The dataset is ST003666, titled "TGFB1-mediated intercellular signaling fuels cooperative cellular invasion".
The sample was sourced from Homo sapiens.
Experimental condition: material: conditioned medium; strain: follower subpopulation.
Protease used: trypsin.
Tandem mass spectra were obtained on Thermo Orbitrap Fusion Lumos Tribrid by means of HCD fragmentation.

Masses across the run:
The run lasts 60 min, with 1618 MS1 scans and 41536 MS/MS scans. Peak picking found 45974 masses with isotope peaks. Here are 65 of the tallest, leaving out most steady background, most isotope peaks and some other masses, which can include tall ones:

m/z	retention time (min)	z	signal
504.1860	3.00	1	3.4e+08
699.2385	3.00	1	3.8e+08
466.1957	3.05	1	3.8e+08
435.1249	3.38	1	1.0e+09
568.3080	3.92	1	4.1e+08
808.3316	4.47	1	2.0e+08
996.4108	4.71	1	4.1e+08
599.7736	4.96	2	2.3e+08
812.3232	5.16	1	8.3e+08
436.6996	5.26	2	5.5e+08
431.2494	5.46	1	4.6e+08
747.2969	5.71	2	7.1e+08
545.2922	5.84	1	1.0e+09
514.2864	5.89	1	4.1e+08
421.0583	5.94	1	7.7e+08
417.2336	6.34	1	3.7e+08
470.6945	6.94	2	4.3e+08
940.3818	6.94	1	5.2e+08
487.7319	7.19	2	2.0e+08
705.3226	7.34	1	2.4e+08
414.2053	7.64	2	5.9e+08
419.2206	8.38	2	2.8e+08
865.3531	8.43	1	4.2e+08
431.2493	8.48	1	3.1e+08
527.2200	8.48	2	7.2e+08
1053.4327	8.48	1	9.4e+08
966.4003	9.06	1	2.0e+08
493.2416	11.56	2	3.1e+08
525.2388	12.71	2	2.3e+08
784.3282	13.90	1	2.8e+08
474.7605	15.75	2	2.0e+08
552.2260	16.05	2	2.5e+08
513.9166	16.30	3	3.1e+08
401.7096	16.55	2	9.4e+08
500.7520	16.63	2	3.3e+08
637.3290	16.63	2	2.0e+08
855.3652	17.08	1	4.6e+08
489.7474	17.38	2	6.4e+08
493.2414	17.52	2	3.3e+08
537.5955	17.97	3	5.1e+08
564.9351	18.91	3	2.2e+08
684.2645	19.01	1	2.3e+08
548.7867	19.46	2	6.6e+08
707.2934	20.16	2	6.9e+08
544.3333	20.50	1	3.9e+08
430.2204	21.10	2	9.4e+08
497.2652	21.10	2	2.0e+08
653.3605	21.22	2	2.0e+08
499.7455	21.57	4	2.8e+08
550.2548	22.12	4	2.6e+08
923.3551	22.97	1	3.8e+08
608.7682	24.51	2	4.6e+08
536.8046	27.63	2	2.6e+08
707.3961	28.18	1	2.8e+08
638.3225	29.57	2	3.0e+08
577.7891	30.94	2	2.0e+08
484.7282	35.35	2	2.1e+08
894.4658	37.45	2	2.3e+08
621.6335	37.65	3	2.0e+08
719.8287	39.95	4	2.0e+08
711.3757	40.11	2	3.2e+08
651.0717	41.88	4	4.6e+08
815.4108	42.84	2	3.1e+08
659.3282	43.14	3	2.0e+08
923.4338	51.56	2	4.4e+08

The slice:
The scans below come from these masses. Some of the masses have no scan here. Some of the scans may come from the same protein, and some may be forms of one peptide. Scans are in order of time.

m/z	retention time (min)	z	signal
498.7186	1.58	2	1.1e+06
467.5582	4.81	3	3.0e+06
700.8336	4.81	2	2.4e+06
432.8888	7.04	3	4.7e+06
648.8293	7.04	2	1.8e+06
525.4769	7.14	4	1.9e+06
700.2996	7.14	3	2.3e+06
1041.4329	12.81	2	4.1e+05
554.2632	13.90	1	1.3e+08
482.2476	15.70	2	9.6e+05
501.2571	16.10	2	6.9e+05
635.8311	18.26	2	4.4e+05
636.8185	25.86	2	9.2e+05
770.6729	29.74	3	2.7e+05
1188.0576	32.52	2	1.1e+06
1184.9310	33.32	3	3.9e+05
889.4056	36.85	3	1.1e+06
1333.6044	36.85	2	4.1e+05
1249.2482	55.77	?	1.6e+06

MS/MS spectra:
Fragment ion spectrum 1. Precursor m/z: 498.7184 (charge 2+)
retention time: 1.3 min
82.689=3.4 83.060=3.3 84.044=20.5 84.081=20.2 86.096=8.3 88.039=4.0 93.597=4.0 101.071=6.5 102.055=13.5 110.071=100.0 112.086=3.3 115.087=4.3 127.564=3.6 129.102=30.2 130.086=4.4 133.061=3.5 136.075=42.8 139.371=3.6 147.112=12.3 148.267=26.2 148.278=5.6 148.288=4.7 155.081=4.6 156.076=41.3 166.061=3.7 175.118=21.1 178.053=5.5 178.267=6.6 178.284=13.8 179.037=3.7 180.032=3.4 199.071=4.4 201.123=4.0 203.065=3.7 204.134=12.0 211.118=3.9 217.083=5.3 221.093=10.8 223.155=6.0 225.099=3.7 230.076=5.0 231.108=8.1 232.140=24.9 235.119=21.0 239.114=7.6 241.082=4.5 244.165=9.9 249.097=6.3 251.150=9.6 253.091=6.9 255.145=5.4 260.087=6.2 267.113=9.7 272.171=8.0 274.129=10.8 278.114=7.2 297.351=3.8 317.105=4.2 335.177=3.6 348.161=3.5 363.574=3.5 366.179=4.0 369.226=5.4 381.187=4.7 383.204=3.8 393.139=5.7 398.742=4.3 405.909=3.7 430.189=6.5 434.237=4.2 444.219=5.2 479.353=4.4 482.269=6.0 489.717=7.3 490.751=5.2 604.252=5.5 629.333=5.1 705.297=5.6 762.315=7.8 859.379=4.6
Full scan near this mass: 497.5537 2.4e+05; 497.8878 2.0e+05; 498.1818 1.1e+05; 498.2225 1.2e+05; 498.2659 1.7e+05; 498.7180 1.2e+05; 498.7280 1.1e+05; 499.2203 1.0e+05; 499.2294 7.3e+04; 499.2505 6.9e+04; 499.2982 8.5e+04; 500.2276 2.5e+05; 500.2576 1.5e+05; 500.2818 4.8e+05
Peptide matches:
1. HPGTC[+57.0215]PDGR (almost certain, 99%)
Protein: Latent-transforming growth factor beta-binding protein 2 (LTBP2, Q14767)
Peak annotations:
110.071	imm H
232.140	y2
175.118	y1
235.119	b2
274.129	b3-18
762.315	y7
489.717	p-18^2
430.189	y8^2
705.297	y6
604.252	y5
444.219	y4
859.379	y8
88.039	imm D
112.086	imm R-17

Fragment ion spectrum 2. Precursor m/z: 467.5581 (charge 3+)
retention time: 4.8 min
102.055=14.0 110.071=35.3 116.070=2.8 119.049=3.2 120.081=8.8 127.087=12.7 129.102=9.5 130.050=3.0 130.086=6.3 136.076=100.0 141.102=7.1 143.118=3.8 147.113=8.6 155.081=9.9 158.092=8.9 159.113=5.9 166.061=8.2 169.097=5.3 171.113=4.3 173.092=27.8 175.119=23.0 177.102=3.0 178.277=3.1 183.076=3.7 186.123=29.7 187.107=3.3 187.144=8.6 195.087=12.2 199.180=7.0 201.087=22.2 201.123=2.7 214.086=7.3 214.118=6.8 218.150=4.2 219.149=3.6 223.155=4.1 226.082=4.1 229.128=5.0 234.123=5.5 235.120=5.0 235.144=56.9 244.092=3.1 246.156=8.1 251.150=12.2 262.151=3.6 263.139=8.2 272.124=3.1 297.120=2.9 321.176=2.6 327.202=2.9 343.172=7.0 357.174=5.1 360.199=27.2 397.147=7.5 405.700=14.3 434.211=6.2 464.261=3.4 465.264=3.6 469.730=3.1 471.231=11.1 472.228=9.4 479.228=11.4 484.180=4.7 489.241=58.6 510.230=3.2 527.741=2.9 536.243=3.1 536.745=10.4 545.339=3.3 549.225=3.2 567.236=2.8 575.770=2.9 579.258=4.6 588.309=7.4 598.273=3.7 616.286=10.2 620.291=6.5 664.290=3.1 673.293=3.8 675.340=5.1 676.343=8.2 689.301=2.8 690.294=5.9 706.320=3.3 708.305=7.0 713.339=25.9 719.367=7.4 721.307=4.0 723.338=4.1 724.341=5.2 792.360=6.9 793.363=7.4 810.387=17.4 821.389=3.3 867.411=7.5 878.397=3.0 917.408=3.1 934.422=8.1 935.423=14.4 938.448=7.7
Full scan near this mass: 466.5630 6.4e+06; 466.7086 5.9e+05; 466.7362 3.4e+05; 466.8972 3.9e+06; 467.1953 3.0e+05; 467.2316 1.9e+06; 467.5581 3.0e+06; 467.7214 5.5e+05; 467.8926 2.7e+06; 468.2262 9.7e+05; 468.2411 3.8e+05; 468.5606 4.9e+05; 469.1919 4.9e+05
Peptide matches:
1. YVAEAGPPHC[+57.0215]TAK (almost certain, 99%)
Protein: Latent-transforming growth factor beta-binding protein 2 (LTBP2, Q14767)
Peak annotations:
136.076	imm Y
235.144	a2
110.071	imm H
713.339	y6
810.387	y7
405.700	y7^2
102.055	imm E
479.228	y4
616.286	y5
129.102	y1-18
147.113	y1
263.139	b2
938.448	y9
867.411	y8
793.363	y7-17
130.086	y1-17
434.211	y8^2
357.174	y6^2
218.150	y2
598.273	y5-18
469.730	y9^2
272.124	internal-AEA
664.290	internal-PPHC[+57.0215]TA
567.236	internal-PHC[+57.0215]TA
201.123	y2-17

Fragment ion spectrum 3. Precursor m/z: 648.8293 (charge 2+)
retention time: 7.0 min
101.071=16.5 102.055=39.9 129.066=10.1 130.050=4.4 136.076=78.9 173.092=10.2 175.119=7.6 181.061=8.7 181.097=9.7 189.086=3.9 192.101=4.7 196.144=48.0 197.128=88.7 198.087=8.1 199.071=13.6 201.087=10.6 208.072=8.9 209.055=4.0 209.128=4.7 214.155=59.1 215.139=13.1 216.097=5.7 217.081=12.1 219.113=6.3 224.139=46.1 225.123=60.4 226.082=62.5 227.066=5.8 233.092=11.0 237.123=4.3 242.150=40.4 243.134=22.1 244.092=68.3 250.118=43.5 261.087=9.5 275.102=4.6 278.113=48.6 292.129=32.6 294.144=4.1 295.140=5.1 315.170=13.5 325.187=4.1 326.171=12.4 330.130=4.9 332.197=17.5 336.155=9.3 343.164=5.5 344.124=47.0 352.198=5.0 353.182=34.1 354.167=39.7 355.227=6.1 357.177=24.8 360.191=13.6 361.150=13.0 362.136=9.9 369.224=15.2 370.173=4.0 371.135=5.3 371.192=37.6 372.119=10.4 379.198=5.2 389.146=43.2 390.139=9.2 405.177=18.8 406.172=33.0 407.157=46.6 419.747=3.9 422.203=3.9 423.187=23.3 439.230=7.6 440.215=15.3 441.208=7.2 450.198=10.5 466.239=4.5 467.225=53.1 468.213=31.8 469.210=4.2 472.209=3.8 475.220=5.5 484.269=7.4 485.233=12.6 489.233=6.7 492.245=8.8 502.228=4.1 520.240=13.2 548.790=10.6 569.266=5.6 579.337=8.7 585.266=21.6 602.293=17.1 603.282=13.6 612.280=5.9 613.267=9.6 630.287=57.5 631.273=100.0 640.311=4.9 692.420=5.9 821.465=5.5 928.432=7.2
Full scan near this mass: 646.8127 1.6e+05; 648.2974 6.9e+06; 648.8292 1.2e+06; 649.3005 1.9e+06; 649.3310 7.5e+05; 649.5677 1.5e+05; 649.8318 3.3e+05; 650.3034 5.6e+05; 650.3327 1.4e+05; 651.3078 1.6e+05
Peptide matches:
1. AEEEELARPPR (highly likely, 90%)
Protein: Latent-transforming growth factor beta-binding protein 2 (LTBP2, Q14767)
Peak annotations:
102.055	imm E
369.224	y3
201.087	b2
548.790	y9^2
173.092	a2
579.337	y5-17
175.119	y1
484.269	y8^2
928.432	b8
355.227	y6^2
692.420	y6-17
821.465	y7-17
352.198	y3-17
640.311	p-17^2
330.130	b3
419.747	y7^2

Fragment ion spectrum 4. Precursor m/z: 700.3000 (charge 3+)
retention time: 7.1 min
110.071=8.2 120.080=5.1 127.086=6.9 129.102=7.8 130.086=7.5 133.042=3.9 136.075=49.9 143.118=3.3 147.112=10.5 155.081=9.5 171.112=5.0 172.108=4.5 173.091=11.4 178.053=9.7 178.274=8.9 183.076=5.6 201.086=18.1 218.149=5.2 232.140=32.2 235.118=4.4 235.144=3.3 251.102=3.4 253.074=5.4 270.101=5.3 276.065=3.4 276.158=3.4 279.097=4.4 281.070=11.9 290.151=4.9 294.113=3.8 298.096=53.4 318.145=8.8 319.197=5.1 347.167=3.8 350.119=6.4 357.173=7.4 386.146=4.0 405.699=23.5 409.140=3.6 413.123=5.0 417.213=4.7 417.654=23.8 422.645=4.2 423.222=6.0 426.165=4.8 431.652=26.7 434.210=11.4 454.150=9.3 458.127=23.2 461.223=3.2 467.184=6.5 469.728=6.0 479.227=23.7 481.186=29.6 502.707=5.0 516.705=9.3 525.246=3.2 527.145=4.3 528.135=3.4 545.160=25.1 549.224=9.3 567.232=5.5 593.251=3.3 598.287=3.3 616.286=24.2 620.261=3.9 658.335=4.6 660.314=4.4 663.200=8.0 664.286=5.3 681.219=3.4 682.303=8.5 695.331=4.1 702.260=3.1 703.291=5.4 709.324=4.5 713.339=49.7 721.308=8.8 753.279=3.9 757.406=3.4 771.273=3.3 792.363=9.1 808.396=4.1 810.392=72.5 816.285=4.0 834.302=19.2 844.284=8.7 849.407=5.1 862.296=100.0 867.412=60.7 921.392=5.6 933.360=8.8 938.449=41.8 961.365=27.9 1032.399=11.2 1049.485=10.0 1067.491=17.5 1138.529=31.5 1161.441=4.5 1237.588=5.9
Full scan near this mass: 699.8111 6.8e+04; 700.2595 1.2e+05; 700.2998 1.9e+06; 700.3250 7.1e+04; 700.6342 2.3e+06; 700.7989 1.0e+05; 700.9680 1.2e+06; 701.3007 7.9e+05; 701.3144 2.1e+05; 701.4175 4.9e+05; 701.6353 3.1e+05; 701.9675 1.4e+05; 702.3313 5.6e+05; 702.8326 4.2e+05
Compared with scan 2, the neutral mass is about 698.23 Da heavier. Shared peaks include scan 2's y6, y6^2, y7, y7^2, y8, y8^2, y9 and y9^2. Shifted by that mass: scan 2's b2 to 961.365 (b8 here).
Peptide matches:
1. C[+57.0215]HC[+57.0215]SPGYVAEAGPPHC[+57.0215]TAK (almost certain, 99%)
Protein: Latent-transforming growth factor beta-binding protein 2 (LTBP2, Q14767)
Peak annotations:
862.296	b7
810.392	y7
867.412	y8
298.096	b2
136.075	imm Y
713.339	y6
938.449	y9
1138.529	y11
481.186	b8^2
961.365	b8
431.652	b7^2
545.160	b4
616.286	y5
479.227	y4
405.699	y7^2
458.127	b3
834.302	a7
201.086	internal-AE
1067.491	y10
173.091	internal-TA
434.210	y8^2
1032.399	b9
147.112	y1
1049.485	y10-18
155.081	internal-PG
516.705	b9^2
318.145	internal-PGY
844.284	b7-18
110.071	imm H
129.102	y1-18
130.086	y1-17
357.173	y6^2
127.086	internal-PG-28
350.119	b6^2
469.728	y9^2
1237.588	y12
183.076	internal-AE-18
567.232	internal-PHC[+57.0215]TA
270.101	a2
664.286	internal-PPHC[+57.0215]TA
218.149	y2
319.197	y3
849.407	y8-18
171.112	internal-VA
417.213	internal-PGYV
1161.441	b10
235.118	internal-PH
527.145	b4-18
422.645	b7-18^2
695.331	y6-18
133.042	a1
681.219	b6-18
143.118	internal-VA-28
593.251	internal-PPHC[+57.0215]T
525.246	y10-18^2

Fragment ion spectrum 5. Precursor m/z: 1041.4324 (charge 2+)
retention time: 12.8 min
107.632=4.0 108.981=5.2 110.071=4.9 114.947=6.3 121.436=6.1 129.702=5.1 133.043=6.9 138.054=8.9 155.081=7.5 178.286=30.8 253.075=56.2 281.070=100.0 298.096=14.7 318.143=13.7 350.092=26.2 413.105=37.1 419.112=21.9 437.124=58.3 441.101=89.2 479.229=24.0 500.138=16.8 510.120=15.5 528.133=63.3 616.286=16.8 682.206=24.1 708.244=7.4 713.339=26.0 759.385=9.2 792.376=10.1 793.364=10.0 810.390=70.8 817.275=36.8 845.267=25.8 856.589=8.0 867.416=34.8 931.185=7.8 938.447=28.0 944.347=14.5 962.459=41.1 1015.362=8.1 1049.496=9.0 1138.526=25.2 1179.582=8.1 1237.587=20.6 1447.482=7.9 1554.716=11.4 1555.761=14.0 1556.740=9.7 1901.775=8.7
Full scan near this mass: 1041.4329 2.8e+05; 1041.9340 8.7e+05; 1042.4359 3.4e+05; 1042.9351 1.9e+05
Relative to scan 4, the neutral mass is about 17.03 Da lighter. Shared peaks include scan 4's y4, y5, y6, y7, y8, y9, y11 and y12. Moved by the same mass: that scan's b2 to 281.070, b3 to 441.101, b4 to 528.133, b7 to 845.267, b8 to 944.347.
Peptide matches:
1. C[+39.9949]HC[+57.0215]SPGYVAEAGPPHC[+57.0215]TAK (more likely than not, 75%)
Protein: Latent-transforming growth factor beta-binding protein 2 (LTBP2, Q14767), if the peptide is right
Peak annotations:
281.070	b2
441.101	b3
810.390	y7
528.133	b4
253.075	a2
413.105	a3
817.275	a7
867.416	y8
938.447	y9
713.339	y6
845.267	b7
1138.526	y11
682.206	b6
479.229	y4
1237.587	y12
616.286	y5
500.138	a4
510.120	b4-18
298.096	internal-HC[+57.0215]
944.347	b8
318.143	internal-PGY
1554.716	y15
792.376	y7-18
793.364	y7-17
1049.496	y10-18
1015.362	b9
155.081	internal-PG
133.043	imm C(cam)
110.071	imm H

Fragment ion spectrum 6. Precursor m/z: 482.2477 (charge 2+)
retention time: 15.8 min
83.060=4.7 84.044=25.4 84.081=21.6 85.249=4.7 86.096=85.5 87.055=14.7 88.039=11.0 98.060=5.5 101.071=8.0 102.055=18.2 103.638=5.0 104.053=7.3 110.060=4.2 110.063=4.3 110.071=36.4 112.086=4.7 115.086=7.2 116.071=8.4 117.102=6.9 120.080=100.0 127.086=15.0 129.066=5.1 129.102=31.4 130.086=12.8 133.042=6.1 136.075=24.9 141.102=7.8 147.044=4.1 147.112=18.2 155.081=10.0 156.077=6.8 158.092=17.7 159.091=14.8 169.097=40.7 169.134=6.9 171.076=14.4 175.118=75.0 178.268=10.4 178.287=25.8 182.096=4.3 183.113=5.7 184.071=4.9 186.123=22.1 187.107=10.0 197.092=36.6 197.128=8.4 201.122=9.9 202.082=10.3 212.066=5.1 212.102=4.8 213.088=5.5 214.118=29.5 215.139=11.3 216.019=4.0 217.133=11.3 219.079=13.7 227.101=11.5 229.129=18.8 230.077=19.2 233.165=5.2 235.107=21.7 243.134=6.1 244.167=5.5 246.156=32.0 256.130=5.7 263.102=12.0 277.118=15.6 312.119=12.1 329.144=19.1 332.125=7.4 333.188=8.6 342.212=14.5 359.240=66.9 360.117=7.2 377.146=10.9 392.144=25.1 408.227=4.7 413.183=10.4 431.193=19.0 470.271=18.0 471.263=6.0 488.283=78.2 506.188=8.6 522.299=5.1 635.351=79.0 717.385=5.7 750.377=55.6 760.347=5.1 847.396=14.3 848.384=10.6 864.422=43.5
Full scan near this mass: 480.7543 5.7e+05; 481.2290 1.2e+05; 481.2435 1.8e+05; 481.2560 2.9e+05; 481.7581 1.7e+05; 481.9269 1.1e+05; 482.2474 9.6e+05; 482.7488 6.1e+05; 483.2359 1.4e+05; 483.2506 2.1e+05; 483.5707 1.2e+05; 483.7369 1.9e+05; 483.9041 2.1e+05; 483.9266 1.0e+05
Peptide matches:
1. VNDFELAR (almost certain, 99%)
Protein: Peptidyl-prolyl cis-trans isomerase FKBP4 (FKBP4, Q02790)
Peak annotations:
120.080	imm F
86.096	imm L/I
635.351	y5
488.283	y4
175.118	y1
359.240	y3
750.377	y6
864.422	y7
197.092	b2-17
246.156	y2
214.118	b2
84.044	imm E-18
392.144	internal-DFE
186.123	a2
235.107	internal-DF-28
230.077	internal-ND
329.144	b3
229.129	y2-17
102.055	imm E
470.271	y4-18
158.092	y1-17
277.118	internal-FE
87.055	imm N
342.212	y3-17
847.396	y7-17
312.119	b3-17
263.102	internal-DF
215.139	internal-EL-28
88.039	imm D
377.146	internal-NDF
202.082	internal-ND-28
506.188	internal-NDFE
243.134	internal-EL
112.086	imm R-17

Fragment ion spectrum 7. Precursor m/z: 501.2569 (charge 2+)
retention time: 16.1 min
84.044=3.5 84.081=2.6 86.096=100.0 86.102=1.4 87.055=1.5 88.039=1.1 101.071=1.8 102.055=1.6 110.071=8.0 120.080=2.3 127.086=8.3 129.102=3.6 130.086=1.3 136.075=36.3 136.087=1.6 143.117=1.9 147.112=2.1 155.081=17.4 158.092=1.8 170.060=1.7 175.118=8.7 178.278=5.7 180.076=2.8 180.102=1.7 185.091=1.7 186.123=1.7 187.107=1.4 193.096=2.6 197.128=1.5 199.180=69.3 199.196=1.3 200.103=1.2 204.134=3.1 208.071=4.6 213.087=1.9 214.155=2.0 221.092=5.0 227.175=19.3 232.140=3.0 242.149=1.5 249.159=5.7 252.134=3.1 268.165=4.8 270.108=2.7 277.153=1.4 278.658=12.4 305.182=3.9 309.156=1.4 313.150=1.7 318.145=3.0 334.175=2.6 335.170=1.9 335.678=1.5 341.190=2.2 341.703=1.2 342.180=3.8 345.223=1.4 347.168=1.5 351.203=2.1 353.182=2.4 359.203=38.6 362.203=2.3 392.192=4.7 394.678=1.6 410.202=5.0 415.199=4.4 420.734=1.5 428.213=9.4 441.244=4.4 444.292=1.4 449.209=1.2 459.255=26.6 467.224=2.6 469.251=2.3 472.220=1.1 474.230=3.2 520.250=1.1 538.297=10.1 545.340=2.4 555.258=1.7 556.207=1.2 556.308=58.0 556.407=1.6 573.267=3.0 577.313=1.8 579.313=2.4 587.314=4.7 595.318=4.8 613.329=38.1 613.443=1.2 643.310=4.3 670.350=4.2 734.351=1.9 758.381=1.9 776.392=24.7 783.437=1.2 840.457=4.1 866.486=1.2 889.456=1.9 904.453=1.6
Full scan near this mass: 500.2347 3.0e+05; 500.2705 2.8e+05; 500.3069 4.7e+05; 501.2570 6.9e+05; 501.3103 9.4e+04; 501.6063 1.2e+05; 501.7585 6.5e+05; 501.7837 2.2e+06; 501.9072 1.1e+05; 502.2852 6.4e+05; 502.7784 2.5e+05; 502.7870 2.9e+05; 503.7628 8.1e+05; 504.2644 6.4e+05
Peptide matches:
1. PGLM[+15.9949]LDPSR (almost certain, 99%)
Protein: Latent-transforming growth factor beta-binding protein 2 (LTBP2, Q14767)
Peak annotations:
86.096	imm L/I
359.203	y3
155.081	b2
175.118	y1
127.086	a2
268.165	b3
587.314	y5
415.199	b4
643.310	b6
670.350	y6-64
840.457	y8-64
342.180	y3-17
474.230	y4
318.145	internal-GLM[+15.9949]
579.313	b6-64
341.190	y3-18
351.203	b4-64
734.351	y6
158.092	y1-17
904.453	y8
783.437	y7-64
88.039	imm D

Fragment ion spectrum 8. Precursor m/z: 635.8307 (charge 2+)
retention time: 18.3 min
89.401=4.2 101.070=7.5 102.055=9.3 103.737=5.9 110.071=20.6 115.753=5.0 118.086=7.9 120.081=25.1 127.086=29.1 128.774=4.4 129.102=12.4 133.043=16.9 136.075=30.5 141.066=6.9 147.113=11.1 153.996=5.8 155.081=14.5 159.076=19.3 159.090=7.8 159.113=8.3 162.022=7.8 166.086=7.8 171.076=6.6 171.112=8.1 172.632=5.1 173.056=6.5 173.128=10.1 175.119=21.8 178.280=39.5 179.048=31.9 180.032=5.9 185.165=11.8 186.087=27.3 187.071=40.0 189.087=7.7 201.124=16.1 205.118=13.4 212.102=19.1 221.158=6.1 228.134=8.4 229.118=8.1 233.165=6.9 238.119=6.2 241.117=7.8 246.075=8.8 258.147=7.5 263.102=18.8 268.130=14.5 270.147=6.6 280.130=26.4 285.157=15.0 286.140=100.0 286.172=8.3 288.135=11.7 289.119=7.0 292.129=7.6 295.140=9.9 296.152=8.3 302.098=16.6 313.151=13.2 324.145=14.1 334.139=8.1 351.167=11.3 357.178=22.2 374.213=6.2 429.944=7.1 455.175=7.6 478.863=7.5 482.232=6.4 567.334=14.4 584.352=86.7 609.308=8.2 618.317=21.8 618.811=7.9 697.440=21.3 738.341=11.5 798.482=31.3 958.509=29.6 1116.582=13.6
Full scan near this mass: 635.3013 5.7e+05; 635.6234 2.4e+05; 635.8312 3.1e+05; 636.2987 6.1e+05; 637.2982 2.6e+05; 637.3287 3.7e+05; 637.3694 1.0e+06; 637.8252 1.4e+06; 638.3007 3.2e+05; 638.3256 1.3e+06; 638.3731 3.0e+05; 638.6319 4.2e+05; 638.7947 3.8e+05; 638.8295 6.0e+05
Peptide matches:
1. GPGTC[+57.0215]TLPLAQR (almost certain, 99%)
Protein: Latent-transforming growth factor beta-binding protein 2 (LTBP2, Q14767)
Peak annotations:
584.352	y5
798.482	y7
958.509	y8
127.086	a2
175.119	y1
697.440	y6
212.102	b3
133.043	imm C(cam)
285.157	a4
155.081	b2
1116.582	y10
313.151	b4
295.140	b4-18
455.175	b5-18
101.070	imm Q
374.213	y3

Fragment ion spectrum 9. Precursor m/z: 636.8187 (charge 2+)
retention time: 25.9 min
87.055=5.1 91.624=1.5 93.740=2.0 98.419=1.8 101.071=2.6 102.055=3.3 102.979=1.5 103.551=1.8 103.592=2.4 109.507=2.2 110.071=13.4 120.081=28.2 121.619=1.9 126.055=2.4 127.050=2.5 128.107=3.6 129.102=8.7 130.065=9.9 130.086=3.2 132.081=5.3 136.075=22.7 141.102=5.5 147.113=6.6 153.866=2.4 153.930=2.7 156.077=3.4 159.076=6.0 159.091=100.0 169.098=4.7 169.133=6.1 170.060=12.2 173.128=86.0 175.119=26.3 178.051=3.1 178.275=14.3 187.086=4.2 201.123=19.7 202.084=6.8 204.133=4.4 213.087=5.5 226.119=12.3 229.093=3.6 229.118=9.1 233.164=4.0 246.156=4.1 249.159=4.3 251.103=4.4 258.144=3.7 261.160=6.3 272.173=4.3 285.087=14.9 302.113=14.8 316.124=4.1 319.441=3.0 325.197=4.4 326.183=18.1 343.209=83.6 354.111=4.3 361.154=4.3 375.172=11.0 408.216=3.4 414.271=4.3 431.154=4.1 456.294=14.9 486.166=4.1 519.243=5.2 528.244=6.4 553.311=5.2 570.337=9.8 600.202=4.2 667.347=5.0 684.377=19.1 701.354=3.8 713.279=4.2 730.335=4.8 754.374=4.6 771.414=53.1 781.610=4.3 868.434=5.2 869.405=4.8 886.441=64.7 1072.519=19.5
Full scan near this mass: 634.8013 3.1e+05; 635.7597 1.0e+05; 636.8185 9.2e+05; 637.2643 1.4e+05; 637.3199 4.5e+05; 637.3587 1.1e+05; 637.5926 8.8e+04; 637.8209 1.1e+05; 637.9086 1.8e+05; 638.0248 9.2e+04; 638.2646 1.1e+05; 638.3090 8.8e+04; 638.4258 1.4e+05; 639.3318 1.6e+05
Peptide matches:
1. SLWDSNNIPAR (almost certain, 99%)
Protein: Latent-transforming growth factor beta-binding protein 2 (LTBP2, Q14767)
Peak annotations:
159.091	imm W
173.128	a2
343.209	y3
886.441	y8
771.414	y7
175.119	y1
201.123	b2
1072.519	y9
684.377	y6
326.183	y3-17
456.294	y4
302.113	internal-WD
570.337	y5
202.084	internal-SN
528.244	y9-17^2
141.102	internal-PA-28
868.434	y8-18
553.311	y5-17
87.055	imm N
667.347	y6-17
869.405	y8-17
169.098	internal-PA
325.197	y3-18
316.124	internal-SNN
246.156	y2
431.154	internal-DSNN
229.093	internal-NN

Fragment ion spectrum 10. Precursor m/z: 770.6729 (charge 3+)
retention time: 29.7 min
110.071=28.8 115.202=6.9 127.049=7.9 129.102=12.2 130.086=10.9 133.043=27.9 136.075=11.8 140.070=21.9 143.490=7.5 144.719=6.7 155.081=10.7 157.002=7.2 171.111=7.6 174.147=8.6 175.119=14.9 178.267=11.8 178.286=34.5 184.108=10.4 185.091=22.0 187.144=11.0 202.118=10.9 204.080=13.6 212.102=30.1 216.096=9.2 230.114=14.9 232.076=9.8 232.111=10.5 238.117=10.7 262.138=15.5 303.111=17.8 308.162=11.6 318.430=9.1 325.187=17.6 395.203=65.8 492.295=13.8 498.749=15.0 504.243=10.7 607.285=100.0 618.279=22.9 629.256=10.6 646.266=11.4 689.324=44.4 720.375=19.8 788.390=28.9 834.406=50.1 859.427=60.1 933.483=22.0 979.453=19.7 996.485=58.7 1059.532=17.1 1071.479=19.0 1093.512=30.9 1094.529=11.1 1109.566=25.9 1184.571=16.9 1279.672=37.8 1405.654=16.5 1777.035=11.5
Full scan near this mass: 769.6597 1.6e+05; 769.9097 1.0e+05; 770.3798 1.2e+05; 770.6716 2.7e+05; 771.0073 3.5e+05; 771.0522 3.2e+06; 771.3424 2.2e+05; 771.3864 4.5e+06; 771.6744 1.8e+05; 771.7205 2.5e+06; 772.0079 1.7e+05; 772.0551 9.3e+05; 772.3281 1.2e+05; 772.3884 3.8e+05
Peptide matches:
1. C[+57.0215]AAGATNVC[+57.0215]GPGTC[+57.0215]VNLPDGYR (almost certain, 99%)
Protein: Latent-transforming growth factor beta-binding protein 2 (LTBP2, Q14767)
Peak annotations:
607.285	y5
395.203	y3
834.406	y7
1093.512	y9
212.102	internal-GPG
133.043	a1
933.483	y8
720.375	y6
303.111	b3
325.187	internal-NLP
1405.654	y13
175.119	y1
204.080	a2
136.075	imm Y
646.266	b7
232.076	b2
Looks chimeric with: QTIGNSC[+57.0215]GTIGLIHAVANNQDK (3+), giving b2 230.114, y2 262.138, y4 504.243, y6 689.324, y7 788.390, y8 859.427, y9 996.485, y10 1109.566, y12 1279.672

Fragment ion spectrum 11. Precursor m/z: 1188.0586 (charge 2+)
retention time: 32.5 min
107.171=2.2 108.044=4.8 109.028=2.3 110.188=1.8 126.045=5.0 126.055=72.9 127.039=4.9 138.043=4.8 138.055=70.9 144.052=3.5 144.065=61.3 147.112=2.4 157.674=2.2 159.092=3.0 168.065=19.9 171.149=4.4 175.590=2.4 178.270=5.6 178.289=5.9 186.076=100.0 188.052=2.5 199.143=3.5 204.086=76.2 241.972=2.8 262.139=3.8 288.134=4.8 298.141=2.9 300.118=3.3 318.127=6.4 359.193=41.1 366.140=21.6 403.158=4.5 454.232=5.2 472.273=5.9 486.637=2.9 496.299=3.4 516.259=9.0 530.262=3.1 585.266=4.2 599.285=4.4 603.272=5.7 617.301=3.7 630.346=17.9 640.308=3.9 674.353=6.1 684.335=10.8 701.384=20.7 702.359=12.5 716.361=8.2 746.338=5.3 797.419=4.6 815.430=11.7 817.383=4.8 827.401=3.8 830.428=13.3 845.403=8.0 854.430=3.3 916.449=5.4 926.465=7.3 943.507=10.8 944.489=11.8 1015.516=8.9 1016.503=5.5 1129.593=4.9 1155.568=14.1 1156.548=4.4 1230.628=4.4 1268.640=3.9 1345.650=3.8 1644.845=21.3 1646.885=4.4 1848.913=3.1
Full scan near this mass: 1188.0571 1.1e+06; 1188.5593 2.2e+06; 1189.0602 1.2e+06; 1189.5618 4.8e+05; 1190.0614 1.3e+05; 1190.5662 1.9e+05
Peptide matches:
1. VVTDTWLEAGTIPDK with O-linked sugar of composition HexNAc2Hex2 (+730.264 Da); the site is not settled (highly likely, 90%)
Protein: Latent-transforming growth factor beta-binding protein 2 (LTBP2, Q14767)
Peak annotations:
186.076	oxonium HexNAc-H2O
204.086	oxonium HexNAc
138.055	oxonium HexNAc fragment
144.065	oxonium HexNAc fragment
359.193	y3
366.140	oxonium HexHexNAc
1644.845	Y0
701.384	y7
168.065	oxonium HexNAc-2H2O
630.346	y6
1155.568	b11-18
830.428	y8
702.359	b6
944.489	b8
815.430	b7
943.507	y9
684.335	b6-18
516.259	b5
1015.516	b9
926.465	b8-18
318.127	internal-TDT
674.353	a6
472.273	y4
1129.593	y10
288.134	internal-TW
797.419	b7-18
403.158	internal-DTW
1230.628	y11
171.149	a2
1268.640	b12-18
262.139	y2
1345.650	y12
199.143	b2
300.118	internal-TDT-18
530.262	internal-TWLE
159.092	imm W
147.112	y1

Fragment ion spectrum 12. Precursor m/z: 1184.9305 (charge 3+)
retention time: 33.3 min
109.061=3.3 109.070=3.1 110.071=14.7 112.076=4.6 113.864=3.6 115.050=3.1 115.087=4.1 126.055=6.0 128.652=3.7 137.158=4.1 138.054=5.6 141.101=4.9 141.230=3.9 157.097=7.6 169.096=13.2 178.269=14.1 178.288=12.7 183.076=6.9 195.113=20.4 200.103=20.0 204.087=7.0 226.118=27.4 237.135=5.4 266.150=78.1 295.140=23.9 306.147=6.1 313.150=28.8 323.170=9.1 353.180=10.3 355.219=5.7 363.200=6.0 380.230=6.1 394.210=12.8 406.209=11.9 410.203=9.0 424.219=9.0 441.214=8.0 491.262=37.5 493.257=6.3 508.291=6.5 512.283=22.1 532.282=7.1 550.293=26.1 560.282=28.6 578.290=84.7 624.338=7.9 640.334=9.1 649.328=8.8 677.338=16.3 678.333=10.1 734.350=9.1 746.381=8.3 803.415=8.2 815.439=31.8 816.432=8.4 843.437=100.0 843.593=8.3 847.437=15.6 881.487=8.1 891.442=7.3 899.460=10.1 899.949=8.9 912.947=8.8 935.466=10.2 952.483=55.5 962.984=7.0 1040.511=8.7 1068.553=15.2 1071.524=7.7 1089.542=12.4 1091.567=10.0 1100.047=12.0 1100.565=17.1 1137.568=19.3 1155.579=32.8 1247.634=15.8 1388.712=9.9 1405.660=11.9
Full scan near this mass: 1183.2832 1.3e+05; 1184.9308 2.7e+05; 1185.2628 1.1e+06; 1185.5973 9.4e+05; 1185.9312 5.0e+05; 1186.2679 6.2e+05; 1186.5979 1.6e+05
Peptide matches:
1. AQPPAPQSPPAPQSPPAGTLSGLSQTHPSQQHVGLS (highly likely, 90%)
Protein: Latent-transforming growth factor beta-binding protein 2 (LTBP2, Q14767)
Peak annotations:
952.483	y9
512.283	y5
200.103	b2
1247.634	y25-17^2
110.071	imm H
394.210	b4
1089.542	y10
1100.047	y22^2
1405.660	y13
935.466	y9-17
1091.567	y22-17^2
1388.712	y28^2
640.334	y6
1071.524	y10-18
183.076	b2-17

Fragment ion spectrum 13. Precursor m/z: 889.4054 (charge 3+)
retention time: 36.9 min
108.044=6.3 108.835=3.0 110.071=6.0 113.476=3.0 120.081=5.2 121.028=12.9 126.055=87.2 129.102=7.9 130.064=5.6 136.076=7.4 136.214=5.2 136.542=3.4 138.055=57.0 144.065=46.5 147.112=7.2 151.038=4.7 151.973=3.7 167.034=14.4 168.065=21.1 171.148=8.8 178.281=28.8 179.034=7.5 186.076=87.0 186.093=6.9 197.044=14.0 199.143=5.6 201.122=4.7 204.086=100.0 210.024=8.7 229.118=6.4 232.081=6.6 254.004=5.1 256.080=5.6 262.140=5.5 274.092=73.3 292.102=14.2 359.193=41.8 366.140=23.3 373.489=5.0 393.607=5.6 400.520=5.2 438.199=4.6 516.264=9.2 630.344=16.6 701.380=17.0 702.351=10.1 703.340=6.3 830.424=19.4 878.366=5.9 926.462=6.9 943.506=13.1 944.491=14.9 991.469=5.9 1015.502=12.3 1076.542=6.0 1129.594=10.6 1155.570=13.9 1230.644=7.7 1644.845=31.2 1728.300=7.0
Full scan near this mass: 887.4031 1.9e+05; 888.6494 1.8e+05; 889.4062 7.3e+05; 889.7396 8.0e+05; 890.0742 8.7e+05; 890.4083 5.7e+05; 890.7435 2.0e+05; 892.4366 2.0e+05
Peptide matches:
1. VVTDTWLEAGTIPDK, carrying O-linked sugar of composition HexNAc2Hex2NeuAc1 (+1021.360 Da) at an undetermined site (highly likely, 90%)
Protein: Latent-transforming growth factor beta-binding protein 2 (LTBP2, Q14767)
Peak annotations:
204.086	oxonium HexNAc
186.076	oxonium HexNAc-H2O
274.092	oxonium NeuAc-H2O
138.055	oxonium HexNAc fragment
144.065	oxonium HexNAc fragment
359.193	y3
1644.845	Y0
366.140	oxonium HexHexNAc
168.065	oxonium HexNAc-2H2O
830.424	y8
701.380	y7
630.344	y6
292.102	oxonium NeuAc
1155.570	b11-18
943.506	y9
1015.502	b9
1129.594	y10
702.351	b6
516.264	b5
171.148	a2
129.102	y1-18
1230.644	y11
147.112	y1
926.462	b8-18
199.143	b2
262.140	y2
201.122	internal-VT

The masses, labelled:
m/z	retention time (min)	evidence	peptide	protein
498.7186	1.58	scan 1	HPGTC[+57.0215]PDGR	LTBP2
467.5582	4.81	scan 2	YVAEAGPPHC[+57.0215]TAK	LTBP2
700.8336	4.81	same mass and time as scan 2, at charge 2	YVAEAGPPHC[+57.0215]TAK	LTBP2
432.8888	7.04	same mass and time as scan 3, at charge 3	AEEEELARPPR	LTBP2
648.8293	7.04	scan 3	AEEEELARPPR	LTBP2
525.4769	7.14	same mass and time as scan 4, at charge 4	C[+57.0215]HC[+57.0215]SPGYVAEAGPPHC[+57.0215]TAK	LTBP2
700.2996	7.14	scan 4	C[+57.0215]HC[+57.0215]SPGYVAEAGPPHC[+57.0215]TAK	LTBP2
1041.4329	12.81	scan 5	C[+39.9949]HC[+57.0215]SPGYVAEAGPPHC[+57.0215]TAK (uncertain)	LTBP2, if the peptide is right
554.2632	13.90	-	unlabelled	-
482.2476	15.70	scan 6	VNDFELAR	FKBP4
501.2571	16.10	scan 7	PGLM[+15.9949]LDPSR	LTBP2
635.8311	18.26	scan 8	GPGTC[+57.0215]TLPLAQR	LTBP2
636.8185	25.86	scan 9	SLWDSNNIPAR	LTBP2
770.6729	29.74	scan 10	C[+57.0215]AAGATNVC[+57.0215]GPGTC[+57.0215]VNLPDGYR	LTBP2
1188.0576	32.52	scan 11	VVTDTWLEAGTIPDK and O-linked sugar of composition HexNAc2Hex2 (+730.264 Da), position not fixed by the fragments	LTBP2
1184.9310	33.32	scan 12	AQPPAPQSPPAPQSPPAGTLSGLSQTHPSQQHVGLS	LTBP2
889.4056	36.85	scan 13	VVTDTWLEAGTIPDK with O-linked sugar of composition HexNAc2Hex2NeuAc1 (+1021.360 Da); the site is not settled	LTBP2
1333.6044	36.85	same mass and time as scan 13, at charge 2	VVTDTWLEAGTIPDK plus O-linked sugar of composition HexNAc2Hex2NeuAc1 (+1021.360 Da), site not determined	LTBP2
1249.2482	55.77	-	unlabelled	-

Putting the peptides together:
- Scans 1, 2, 3, 4, 7, 8, 9, 10, 11, 12 and 13: 10 peptides of Latent-transforming growth factor beta-binding protein 2 (LTBP2, Q14767). These scans cover residues 260-295, 522-532, 650-658, 679-690, 744-754, 775-789, 848-869, 976-984 and 1802-1820 of its 1821 residues. Scan 5 may belong here too.